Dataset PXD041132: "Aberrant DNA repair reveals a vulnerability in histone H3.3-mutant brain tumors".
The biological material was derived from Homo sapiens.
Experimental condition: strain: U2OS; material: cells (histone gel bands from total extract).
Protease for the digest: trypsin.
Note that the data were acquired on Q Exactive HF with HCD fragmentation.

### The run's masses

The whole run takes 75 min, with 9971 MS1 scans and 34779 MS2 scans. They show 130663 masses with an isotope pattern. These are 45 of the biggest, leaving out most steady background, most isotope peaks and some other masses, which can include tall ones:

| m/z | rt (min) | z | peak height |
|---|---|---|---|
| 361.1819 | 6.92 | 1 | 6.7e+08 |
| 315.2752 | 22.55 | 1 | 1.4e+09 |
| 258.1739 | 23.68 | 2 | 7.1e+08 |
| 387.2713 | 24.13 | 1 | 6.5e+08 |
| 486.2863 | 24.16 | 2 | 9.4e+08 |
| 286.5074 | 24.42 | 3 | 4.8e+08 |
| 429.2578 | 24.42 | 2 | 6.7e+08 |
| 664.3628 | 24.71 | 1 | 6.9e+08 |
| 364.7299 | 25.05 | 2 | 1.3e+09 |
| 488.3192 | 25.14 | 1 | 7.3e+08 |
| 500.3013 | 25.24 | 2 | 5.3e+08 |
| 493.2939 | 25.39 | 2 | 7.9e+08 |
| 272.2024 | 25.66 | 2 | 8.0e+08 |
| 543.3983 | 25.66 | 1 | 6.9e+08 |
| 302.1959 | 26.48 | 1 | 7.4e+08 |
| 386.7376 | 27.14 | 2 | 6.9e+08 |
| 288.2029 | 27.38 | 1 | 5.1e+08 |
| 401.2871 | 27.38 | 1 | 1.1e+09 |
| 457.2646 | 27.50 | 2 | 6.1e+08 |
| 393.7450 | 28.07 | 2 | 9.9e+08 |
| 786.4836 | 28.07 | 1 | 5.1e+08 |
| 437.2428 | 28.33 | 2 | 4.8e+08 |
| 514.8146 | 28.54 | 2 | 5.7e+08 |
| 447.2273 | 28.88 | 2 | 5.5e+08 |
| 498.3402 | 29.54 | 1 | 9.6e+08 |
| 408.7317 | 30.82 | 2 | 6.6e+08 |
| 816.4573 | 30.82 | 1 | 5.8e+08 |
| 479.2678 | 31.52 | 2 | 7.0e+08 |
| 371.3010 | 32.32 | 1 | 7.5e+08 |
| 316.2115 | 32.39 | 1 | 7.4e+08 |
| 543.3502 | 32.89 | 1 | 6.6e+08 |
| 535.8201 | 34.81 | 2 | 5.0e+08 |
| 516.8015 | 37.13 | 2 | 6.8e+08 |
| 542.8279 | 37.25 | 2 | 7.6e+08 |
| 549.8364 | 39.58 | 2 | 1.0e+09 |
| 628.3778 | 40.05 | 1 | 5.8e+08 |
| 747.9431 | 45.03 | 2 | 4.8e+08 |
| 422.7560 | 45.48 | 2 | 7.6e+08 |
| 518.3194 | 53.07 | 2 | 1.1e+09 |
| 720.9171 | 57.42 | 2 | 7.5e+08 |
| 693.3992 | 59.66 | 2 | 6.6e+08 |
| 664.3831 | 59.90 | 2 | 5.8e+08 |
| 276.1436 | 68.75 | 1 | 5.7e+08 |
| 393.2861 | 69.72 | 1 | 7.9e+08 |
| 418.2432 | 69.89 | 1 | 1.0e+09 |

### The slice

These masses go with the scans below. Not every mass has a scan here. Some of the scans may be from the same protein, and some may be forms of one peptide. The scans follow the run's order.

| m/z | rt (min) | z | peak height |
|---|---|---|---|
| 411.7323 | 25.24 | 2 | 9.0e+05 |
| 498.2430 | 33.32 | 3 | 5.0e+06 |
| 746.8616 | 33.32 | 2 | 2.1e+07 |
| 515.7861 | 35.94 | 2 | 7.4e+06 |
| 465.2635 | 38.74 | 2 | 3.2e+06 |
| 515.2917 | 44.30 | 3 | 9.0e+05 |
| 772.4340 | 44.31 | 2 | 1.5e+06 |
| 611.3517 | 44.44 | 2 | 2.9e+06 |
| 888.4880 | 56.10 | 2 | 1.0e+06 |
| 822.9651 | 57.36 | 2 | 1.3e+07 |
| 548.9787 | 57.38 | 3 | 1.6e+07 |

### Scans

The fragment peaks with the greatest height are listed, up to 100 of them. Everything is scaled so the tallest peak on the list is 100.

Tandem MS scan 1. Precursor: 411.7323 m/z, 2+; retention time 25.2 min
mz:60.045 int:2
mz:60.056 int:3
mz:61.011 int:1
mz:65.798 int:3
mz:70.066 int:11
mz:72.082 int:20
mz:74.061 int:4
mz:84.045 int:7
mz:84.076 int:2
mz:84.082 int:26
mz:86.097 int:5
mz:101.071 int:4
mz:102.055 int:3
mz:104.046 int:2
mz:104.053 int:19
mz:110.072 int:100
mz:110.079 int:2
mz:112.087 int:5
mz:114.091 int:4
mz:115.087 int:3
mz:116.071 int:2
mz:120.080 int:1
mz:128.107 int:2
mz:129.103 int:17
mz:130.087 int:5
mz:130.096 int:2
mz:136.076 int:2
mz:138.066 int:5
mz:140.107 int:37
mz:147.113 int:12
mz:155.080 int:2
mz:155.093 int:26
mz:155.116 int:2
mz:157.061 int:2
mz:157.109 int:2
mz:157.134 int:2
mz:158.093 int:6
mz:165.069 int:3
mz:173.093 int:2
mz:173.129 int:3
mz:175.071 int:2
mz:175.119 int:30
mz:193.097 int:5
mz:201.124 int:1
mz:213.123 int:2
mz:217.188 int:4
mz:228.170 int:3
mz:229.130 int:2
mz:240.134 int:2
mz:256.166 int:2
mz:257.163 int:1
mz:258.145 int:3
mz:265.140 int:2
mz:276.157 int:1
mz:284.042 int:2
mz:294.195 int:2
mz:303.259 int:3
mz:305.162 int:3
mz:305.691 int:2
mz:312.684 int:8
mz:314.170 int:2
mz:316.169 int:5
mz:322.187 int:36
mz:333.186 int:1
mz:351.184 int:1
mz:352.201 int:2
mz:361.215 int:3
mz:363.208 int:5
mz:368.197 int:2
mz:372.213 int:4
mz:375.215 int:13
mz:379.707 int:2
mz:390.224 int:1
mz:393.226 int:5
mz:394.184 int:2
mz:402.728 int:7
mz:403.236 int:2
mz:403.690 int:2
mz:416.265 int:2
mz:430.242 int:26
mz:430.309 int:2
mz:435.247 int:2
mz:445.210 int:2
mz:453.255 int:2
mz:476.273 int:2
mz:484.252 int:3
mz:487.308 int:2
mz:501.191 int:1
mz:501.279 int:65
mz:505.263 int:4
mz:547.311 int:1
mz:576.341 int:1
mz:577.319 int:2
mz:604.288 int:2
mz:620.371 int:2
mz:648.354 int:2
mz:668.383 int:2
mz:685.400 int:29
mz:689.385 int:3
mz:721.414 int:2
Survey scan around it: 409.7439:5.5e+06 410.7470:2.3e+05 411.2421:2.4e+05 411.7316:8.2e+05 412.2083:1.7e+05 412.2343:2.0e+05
Best hit: HK(prop)APSAR
Confidence in the match: fairly high
Other candidates: n/a
What each peak is: 175.119 y_1, 333.186 y_3, 430.242 y_4, 501.279 y_5, 685.400 y_6, 322.187 b_2, 393.226 b_3, 648.354 b_6, 157.109 y_1-H2O, 158.093 y_1-NH3, 229.130 y_2-NH3, 484.252 y_5-NH3, 305.162 b_2-NH3, 375.215 b_3-H2O, 294.195 a_2, 402.728 precursor-H2O(2+), 228.170 int. K(prop)A-CO, 256.166 int. K(prop)A, 60.045 imm(S), 70.066 imm(P), 110.072 imm(H), 112.087 imm(R-NH3)

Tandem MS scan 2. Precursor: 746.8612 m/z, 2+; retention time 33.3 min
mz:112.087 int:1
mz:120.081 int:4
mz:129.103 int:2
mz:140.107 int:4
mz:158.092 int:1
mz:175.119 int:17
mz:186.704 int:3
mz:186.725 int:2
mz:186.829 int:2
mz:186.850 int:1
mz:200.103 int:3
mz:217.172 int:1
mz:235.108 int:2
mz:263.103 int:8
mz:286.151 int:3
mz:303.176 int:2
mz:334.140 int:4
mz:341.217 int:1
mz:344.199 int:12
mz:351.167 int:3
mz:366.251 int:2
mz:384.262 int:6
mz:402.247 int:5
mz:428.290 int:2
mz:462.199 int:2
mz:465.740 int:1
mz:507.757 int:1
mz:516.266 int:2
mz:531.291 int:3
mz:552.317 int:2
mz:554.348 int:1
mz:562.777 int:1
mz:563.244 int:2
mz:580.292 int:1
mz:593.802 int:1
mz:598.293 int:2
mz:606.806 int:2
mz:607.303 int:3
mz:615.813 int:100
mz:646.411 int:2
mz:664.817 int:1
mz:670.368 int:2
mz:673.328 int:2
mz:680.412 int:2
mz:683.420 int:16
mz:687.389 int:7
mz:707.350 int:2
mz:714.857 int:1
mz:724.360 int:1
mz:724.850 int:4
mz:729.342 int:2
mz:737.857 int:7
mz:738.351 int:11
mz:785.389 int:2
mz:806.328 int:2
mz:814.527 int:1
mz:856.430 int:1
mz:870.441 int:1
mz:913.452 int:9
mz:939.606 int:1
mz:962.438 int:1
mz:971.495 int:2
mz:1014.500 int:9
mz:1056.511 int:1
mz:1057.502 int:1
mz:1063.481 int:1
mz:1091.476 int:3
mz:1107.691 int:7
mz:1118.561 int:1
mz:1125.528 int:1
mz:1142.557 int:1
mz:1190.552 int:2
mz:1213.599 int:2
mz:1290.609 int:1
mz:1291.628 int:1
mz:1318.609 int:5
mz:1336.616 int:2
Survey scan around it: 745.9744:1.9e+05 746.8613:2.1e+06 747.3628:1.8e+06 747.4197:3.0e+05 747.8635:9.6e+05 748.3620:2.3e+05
Best hit: FDAQTGADREVQR
Confidence in the match: high
Other candidates: n/a
What each peak is: 175.119 y_1, 303.176 y_2, 402.247 y_3, 531.291 y_4, 687.389 y_5, 465.740 y_8(2+), 516.266 y_9(2+), 580.292 y_10(2+), 615.813 y_11(2+), 673.328 y_12(2+), 263.103 b_2, 334.140 b_3, 462.199 b_4, 563.244 b_5, 806.328 b_8, 962.438 b_9, 1091.476 b_10, 1190.552 b_11, 1318.609 b_12, 158.092 y_1-NH3, 286.151 y_2-NH3, 670.368 y_5-NH3, 785.389 y_6-NH3, 856.430 y_7-NH3, 913.452 y_8-NH3, 1014.500 y_9-NH3, 507.757 y_9-NH3(2+), 1142.557 y_10-NH3, 1213.599 y_11-NH3, 606.806 y_11-H2O(2+), 607.303 y_11-NH3(2+), 664.817 y_12-NH3(2+), 235.108 a_2, 1063.481 a_10, 1290.609 a_12, 737.857 precursor-H2O(2+), 738.351 precursor-NH3(2+), 200.103 int. AQ, 112.087 imm(R-NH3), 120.081 imm(F)

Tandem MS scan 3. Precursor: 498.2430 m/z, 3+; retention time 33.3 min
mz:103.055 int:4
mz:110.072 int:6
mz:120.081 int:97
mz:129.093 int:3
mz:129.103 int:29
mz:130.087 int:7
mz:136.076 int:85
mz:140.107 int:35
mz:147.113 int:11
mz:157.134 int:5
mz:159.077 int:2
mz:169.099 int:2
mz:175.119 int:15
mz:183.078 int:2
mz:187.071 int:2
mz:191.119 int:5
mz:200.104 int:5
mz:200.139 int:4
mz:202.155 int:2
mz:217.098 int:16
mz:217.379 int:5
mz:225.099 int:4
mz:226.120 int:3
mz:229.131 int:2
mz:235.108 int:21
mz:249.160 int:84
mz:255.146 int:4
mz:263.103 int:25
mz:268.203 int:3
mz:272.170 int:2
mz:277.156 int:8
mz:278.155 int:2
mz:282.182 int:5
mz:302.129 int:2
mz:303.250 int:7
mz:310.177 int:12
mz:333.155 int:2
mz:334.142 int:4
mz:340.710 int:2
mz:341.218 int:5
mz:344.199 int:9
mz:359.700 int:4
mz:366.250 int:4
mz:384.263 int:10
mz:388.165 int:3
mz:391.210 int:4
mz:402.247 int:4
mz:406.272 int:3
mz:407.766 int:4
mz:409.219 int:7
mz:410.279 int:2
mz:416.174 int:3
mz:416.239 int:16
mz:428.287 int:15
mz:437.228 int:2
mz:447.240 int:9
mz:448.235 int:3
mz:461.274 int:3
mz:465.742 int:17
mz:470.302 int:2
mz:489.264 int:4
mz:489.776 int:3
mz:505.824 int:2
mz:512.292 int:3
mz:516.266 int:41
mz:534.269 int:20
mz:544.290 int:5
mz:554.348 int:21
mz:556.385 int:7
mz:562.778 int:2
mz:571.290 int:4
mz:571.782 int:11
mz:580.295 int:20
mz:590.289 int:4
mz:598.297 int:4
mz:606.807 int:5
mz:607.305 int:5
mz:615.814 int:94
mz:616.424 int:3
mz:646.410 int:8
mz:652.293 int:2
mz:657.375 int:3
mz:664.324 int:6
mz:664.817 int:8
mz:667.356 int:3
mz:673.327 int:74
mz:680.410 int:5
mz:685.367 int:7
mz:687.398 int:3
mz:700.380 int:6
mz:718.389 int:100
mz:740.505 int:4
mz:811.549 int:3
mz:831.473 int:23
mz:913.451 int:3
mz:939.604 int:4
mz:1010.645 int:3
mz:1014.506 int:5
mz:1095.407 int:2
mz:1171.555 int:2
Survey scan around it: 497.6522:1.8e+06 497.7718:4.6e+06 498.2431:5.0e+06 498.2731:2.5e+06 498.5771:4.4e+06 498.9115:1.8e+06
The same neutral mass as scan 2, at another charge and at about the same time. The peaks in common include scan 2's y_1, y_3, y_5, y_8(2+), y_9(2+), y_10(2+), y_11(2+) and y_12(2+).
Best hit: FDAQTGADREVQR
Confidence in the match: high
Other candidates: n/a
What each peak is: 175.119 y_1, 402.247 y_3, 687.398 y_5, 344.199 y_5(2+), 437.228 y_7(2+), 465.742 y_8(2+), 516.266 y_9(2+), 580.295 y_10(2+), 615.814 y_11(2+), 673.327 y_12(2+), 263.103 b_2, 334.142 b_3, 913.451 y_8-NH3, 1014.506 y_9-NH3, 571.290 y_10-H2O(2+), 571.782 y_10-NH3(2+), 606.807 y_11-H2O(2+), 607.305 y_11-NH3(2+), 664.324 y_12-H2O(2+), 664.817 y_12-NH3(2+), 235.108 a_2, 120.081 imm(F)

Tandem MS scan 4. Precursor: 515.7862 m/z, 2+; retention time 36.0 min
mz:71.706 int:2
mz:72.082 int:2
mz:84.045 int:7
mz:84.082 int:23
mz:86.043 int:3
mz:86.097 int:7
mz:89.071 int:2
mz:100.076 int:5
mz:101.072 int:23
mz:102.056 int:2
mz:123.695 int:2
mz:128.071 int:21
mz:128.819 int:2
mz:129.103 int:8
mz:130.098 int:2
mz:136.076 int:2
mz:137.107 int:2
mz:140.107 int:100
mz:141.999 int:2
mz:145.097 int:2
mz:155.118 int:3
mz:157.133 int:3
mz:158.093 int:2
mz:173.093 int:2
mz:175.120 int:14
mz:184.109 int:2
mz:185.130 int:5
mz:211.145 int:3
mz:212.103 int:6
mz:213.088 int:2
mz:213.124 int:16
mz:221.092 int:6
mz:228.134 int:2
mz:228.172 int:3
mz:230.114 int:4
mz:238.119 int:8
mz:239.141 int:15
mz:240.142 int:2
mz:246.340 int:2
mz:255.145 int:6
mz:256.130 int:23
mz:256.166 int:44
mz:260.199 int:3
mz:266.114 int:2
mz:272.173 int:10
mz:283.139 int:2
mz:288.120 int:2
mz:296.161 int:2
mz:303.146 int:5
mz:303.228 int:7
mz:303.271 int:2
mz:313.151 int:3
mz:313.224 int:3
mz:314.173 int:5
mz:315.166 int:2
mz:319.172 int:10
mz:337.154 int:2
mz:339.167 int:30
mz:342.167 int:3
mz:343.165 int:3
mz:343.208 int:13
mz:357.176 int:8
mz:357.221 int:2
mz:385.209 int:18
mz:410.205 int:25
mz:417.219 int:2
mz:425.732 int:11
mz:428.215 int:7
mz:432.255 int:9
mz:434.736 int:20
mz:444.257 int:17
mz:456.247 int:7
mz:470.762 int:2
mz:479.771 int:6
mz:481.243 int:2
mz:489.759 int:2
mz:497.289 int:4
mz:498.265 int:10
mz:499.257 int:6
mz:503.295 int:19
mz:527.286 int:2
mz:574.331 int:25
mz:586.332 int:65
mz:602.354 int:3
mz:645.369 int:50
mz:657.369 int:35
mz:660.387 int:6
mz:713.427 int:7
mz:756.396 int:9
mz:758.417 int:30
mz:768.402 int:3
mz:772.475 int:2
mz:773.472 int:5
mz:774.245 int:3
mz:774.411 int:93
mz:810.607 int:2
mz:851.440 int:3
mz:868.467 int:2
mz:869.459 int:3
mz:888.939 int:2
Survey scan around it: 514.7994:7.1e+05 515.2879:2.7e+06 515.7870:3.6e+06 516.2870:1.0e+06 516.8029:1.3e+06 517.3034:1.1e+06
Best hit: AK(prop)EAAALGSR with an M+1 precursor
Confidence in the match: fairly high
Other candidates: n/a
What each peak is: 175.120 y_1, 319.172 y_3, 432.255 y_4, 503.295 y_5, 574.331 y_6, 645.369 y_7, 774.411 y_8, 479.771 y_9(2+), 256.166 b_2, 385.209 b_3, 456.247 b_4, 527.286 b_5, 158.093 y_1-NH3, 756.396 y_8-H2O, 470.762 y_9-H2O(2+), 239.141 b_2-NH3, 228.172 a_2, 84.045 imm(E-H2O), 86.097 imm(L/I), 102.056 imm(E)

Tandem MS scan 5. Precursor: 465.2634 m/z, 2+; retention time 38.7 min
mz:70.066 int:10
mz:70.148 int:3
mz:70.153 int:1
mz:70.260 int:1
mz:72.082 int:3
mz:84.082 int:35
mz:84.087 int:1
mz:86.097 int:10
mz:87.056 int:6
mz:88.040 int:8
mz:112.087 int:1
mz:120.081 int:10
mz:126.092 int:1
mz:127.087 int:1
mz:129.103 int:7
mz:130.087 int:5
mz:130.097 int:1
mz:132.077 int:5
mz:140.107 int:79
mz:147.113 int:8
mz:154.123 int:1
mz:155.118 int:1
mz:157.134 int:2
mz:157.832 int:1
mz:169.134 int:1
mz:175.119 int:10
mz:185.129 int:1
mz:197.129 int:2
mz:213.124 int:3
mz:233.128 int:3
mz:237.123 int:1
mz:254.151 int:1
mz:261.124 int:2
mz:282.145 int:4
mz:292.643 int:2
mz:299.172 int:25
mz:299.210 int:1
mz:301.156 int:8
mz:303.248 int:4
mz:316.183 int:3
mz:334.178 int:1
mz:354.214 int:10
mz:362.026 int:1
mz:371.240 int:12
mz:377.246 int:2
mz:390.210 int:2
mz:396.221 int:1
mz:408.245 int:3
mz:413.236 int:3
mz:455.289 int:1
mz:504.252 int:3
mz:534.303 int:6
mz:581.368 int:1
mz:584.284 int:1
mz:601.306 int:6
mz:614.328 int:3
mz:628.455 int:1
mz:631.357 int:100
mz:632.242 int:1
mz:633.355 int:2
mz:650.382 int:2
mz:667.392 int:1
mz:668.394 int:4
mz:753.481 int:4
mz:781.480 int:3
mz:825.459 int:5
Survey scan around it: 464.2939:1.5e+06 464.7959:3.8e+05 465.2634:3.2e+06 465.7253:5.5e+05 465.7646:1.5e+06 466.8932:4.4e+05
Best hit: NK(prop)PYPVR
Confidence in the match: fairly high
Other candidates: n/a
What each peak is: 175.119 y_1, 371.240 y_3, 534.303 y_4, 631.357 y_5, 316.183 y_5(2+), 408.245 y_6(2+), 299.172 b_2, 396.221 b_3, 354.214 y_3-NH3, 614.328 y_5-NH3, 282.145 b_2-NH3, 87.056 a_1, 169.134 int. PV-CO, 197.129 int. PV, 233.128 int. PY-CO, 261.124 int. PY, 70.066 imm(P), 72.082 imm(V), 112.087 imm(R-NH3)

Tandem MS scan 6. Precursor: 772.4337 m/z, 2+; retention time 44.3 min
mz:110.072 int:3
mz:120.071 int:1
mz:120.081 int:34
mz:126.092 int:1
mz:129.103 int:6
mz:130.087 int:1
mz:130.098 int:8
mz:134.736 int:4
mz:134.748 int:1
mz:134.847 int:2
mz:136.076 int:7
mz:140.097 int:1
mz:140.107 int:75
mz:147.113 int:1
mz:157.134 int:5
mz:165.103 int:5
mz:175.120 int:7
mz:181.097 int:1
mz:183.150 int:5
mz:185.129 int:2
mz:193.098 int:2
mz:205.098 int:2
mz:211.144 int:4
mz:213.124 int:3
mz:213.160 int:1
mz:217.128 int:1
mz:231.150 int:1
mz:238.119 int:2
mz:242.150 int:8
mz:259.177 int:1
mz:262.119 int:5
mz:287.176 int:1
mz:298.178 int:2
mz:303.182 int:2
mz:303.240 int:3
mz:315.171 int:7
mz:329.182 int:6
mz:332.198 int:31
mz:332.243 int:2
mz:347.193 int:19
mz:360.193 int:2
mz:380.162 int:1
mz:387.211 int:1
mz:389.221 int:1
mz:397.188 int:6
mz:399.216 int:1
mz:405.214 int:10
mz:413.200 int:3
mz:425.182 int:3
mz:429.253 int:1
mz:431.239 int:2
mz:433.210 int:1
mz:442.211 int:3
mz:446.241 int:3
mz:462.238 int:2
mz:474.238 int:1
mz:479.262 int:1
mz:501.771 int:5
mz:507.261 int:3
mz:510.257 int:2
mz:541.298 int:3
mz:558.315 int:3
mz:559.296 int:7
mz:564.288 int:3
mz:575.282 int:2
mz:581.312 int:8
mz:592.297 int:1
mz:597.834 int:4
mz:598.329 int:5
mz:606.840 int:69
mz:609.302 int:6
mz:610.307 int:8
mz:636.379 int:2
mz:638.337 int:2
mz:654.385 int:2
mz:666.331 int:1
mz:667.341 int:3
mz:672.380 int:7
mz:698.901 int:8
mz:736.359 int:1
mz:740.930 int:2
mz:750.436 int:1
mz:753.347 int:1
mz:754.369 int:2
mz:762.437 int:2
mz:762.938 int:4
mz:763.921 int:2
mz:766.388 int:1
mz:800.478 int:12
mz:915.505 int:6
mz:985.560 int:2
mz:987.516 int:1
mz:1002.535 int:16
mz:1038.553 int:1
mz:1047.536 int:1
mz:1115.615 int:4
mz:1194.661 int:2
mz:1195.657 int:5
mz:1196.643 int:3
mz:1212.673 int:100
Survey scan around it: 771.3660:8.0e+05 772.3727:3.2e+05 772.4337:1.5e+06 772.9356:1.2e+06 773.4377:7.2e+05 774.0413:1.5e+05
Best hit: FK(prop)PLSDKIQQQR
Confidence in the match: fairly high
Other candidates: n/a
What each peak is: 175.120 y_1, 303.182 y_2, 431.239 y_3, 559.296 y_4, 672.380 y_5, 800.478 y_6, 915.505 y_7, 1002.535 y_8, 501.771 y_8(2+), 1115.615 y_9, 558.315 y_9(2+), 1212.673 y_10, 606.840 y_10(2+), 698.901 y_11(2+), 332.198 b_2, 429.253 b_3, 1194.661 y_10-H2O, 1195.657 y_10-NH3, 597.834 y_10-H2O(2+), 598.329 y_10-NH3(2+), 315.171 b_2-NH3, 763.921 precursor-NH3(2+), 183.150 int. PL-CO, 211.144 int. PL, 242.150 int. IQ, 298.178 int. PLS, 541.298 int. PLSDK, 654.385 int. PLSDKI, 120.081 imm(F)

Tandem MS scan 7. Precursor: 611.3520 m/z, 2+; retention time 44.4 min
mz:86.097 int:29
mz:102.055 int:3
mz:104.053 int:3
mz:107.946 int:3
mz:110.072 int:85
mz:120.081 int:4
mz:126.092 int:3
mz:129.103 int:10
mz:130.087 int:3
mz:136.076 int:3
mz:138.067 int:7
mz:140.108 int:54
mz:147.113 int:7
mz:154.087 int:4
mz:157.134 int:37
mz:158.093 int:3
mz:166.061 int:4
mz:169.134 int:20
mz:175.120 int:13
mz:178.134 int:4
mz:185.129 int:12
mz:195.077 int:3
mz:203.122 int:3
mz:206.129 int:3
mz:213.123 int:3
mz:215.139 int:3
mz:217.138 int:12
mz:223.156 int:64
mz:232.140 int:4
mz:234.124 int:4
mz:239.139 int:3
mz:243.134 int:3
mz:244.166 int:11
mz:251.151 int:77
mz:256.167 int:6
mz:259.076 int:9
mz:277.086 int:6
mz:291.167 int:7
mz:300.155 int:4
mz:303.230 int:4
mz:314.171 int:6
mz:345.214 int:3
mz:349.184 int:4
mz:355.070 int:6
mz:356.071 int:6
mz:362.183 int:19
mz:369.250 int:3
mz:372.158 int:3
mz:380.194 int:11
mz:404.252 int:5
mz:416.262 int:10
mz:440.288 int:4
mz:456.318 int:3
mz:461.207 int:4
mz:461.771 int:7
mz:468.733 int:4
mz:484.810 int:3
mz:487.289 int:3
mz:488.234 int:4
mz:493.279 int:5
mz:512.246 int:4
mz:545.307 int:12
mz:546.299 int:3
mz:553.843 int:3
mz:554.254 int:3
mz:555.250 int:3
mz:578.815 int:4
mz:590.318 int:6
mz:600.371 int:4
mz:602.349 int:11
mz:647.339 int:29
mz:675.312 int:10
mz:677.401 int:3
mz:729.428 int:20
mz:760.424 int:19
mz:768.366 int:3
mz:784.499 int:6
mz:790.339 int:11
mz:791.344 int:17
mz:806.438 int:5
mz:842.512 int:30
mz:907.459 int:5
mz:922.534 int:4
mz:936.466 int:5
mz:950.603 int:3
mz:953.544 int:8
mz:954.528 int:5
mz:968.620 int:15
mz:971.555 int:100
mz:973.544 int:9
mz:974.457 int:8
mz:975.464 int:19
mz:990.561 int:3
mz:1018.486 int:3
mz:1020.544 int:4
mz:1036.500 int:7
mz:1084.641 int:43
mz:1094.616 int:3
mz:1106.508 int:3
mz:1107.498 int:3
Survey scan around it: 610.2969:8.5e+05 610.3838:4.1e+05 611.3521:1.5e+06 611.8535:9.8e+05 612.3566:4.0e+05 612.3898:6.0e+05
Best hit: HLELK(prop)EK(prop)GR
Confidence in the match: fairly high
Other candidates: n/a
What each peak is: 175.120 y_1, 232.140 y_2, 416.262 y_3, 545.307 y_4, 729.428 y_5, 842.512 y_6, 971.555 y_7, 1084.641 y_8, 251.151 b_2, 380.194 b_3, 493.279 b_4, 677.401 b_5, 806.438 b_6, 990.561 b_7, 158.093 y_1-NH3, 953.544 y_7-H2O, 954.528 y_7-NH3, 362.183 b_3-H2O, 973.544 b_7-NH3, 223.156 a_2, 602.349 precursor-H2O(2+), 215.139 int. LE-CO, 243.134 int. LE, 314.171 int. K(prop)E, 86.097 imm(L/I), 102.055 imm(E), 110.072 imm(H)

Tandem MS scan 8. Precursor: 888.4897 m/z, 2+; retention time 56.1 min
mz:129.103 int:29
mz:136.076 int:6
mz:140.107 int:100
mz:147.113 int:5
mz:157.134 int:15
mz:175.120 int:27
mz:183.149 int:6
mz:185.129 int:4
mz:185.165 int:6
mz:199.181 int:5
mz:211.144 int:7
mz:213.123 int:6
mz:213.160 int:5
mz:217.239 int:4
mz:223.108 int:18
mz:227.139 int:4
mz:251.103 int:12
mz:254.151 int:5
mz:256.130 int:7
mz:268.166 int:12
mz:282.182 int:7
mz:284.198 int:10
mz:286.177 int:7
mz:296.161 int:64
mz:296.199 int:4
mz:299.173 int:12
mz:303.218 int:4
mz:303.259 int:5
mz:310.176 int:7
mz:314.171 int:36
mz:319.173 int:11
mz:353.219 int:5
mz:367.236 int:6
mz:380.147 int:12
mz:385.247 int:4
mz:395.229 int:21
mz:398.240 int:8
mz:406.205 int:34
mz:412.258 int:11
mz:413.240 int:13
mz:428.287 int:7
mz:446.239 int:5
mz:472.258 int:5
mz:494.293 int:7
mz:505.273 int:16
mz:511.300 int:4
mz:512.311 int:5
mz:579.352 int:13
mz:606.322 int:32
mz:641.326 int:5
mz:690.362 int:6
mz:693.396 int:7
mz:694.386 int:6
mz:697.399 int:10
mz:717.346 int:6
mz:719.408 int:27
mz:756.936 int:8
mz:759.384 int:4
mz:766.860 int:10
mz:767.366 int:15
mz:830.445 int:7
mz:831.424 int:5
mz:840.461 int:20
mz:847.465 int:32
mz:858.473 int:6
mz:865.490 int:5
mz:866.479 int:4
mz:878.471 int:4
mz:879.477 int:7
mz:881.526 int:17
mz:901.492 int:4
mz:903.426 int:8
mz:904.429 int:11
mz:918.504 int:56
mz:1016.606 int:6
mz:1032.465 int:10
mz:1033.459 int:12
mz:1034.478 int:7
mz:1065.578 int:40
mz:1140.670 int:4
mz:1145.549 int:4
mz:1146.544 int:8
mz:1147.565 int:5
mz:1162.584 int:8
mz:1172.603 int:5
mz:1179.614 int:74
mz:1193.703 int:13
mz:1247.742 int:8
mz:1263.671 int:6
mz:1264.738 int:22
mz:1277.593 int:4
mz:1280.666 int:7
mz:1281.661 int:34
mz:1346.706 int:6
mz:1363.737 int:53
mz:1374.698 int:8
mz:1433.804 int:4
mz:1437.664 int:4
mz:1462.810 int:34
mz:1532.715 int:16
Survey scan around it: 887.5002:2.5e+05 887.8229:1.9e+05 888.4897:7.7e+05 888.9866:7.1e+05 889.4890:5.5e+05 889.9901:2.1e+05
Best hit: EK(prop)VK(prop)NFAQLTVSGSR
Confidence in the match: fairly high
Other candidates: n/a
What each peak is: 175.120 y_1, 319.173 y_3, 406.205 y_4, 505.273 y_5, 606.322 y_6, 719.408 y_7, 847.465 y_8, 918.504 y_9, 1065.578 y_10, 1179.614 y_11, 1363.737 y_12, 1462.810 y_13, 314.171 b_2, 413.240 b_3, 858.473 b_6, 830.445 y_8-NH3, 1162.584 y_11-NH3, 1346.706 y_12-NH3, 296.161 b_2-H2O, 395.229 b_3-H2O, 579.352 b_4-H2O, 693.396 b_5-H2O, 840.461 b_6-H2O, 286.177 a_2, 385.247 a_3, 879.477 precursor-H2O(2+), 284.198 int. K(prop)V, 299.173 int. K(prop)N, 398.240 int. VK(prop)N, 446.239 int. K(prop)NF

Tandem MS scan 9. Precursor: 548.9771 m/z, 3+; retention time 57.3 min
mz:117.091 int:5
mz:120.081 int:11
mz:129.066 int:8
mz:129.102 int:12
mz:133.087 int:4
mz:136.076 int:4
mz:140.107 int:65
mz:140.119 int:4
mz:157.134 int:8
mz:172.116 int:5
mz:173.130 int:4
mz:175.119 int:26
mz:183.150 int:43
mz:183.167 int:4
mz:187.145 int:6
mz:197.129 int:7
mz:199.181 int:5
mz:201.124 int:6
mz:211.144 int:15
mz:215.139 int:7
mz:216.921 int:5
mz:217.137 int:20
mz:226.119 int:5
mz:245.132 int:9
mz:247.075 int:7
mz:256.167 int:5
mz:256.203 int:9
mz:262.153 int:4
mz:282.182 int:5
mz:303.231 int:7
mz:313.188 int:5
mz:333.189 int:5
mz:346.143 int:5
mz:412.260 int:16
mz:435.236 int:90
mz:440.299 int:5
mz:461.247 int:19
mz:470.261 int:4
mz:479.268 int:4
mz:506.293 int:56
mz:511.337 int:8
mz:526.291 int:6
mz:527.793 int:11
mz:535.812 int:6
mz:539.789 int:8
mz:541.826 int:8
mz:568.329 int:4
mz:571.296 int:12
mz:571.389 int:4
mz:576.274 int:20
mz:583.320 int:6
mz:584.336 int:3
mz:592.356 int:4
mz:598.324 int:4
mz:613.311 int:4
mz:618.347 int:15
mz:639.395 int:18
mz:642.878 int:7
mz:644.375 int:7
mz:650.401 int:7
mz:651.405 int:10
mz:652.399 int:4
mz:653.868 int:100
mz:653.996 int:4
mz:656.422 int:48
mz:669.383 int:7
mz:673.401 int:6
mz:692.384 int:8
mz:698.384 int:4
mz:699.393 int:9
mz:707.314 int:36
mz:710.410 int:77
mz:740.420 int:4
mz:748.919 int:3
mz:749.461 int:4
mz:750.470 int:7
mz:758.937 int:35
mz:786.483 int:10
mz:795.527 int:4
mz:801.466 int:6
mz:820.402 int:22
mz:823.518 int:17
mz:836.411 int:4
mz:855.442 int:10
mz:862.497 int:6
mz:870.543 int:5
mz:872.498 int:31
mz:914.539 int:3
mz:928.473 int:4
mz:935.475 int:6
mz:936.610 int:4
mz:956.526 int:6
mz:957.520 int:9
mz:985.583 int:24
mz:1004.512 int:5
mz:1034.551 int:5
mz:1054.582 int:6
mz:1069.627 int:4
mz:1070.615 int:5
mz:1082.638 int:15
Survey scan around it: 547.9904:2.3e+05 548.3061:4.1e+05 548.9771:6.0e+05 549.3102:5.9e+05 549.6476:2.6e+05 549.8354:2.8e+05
Best hit: RLGLAQK(prop)LMDQASR with an M+2 precursor
Confidence in the match: fairly high
Other candidates: n/a
What each peak is: 175.119 y_1, 262.153 y_2, 333.189 y_3, 461.247 y_4, 576.274 y_5, 707.314 y_6, 820.402 y_7, 1004.512 y_8, 440.299 b_4, 511.337 b_5, 639.395 b_6, 823.518 b_7, 412.260 b_7(2+), 936.610 b_8, 583.320 b_10-NH3(2+), 795.527 a_7

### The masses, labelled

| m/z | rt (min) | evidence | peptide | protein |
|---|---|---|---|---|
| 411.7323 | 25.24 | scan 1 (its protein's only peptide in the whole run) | HK(prop)APSAR | KHDRBS3 (rests on one peptide) |
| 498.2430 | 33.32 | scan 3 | FDAQTGADREVQR | PSMC4 |
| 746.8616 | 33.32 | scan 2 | FDAQTGADREVQR | PSMC4 |
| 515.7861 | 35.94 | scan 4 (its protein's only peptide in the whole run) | AK(prop)EAAALGSR with an M+1 precursor | ATP6V1G1 (rests on one peptide) |
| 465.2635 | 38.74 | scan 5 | NK(prop)PYPVR | LMAN1 |
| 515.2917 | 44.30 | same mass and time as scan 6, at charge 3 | FK(prop)PLSDKIQQQR | RFC4 |
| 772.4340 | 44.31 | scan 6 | FK(prop)PLSDKIQQQR | RFC4 |
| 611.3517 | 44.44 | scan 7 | HLELK(prop)EK(prop)GR | NAA10 |
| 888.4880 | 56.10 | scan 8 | EK(prop)VK(prop)NFAQLTVSGSR | RFC4 |
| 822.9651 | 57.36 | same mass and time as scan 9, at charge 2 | RLGLAQK(prop)LMDQASR with an M+2 precursor | NAA10 (or a close relative) |
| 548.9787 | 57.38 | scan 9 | RLGLAQK(prop)LMDQASR with an M+2 precursor | NAA10 (or a close relative) |

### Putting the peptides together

- Scans 6 and 8: 2 peptides of Replication factor C subunit 4 (RFC4, P35249). These scans cover residues 121-135 and 199-210 of its 363 residues.
- Scans 7 and 9: 2 peptides of N-alpha-acetyltransferase 10 (NAA10, P41227). These scans cover residues 83-96 and 161-169 of its 235 residues. 1 of the peptides could also come from a close relative.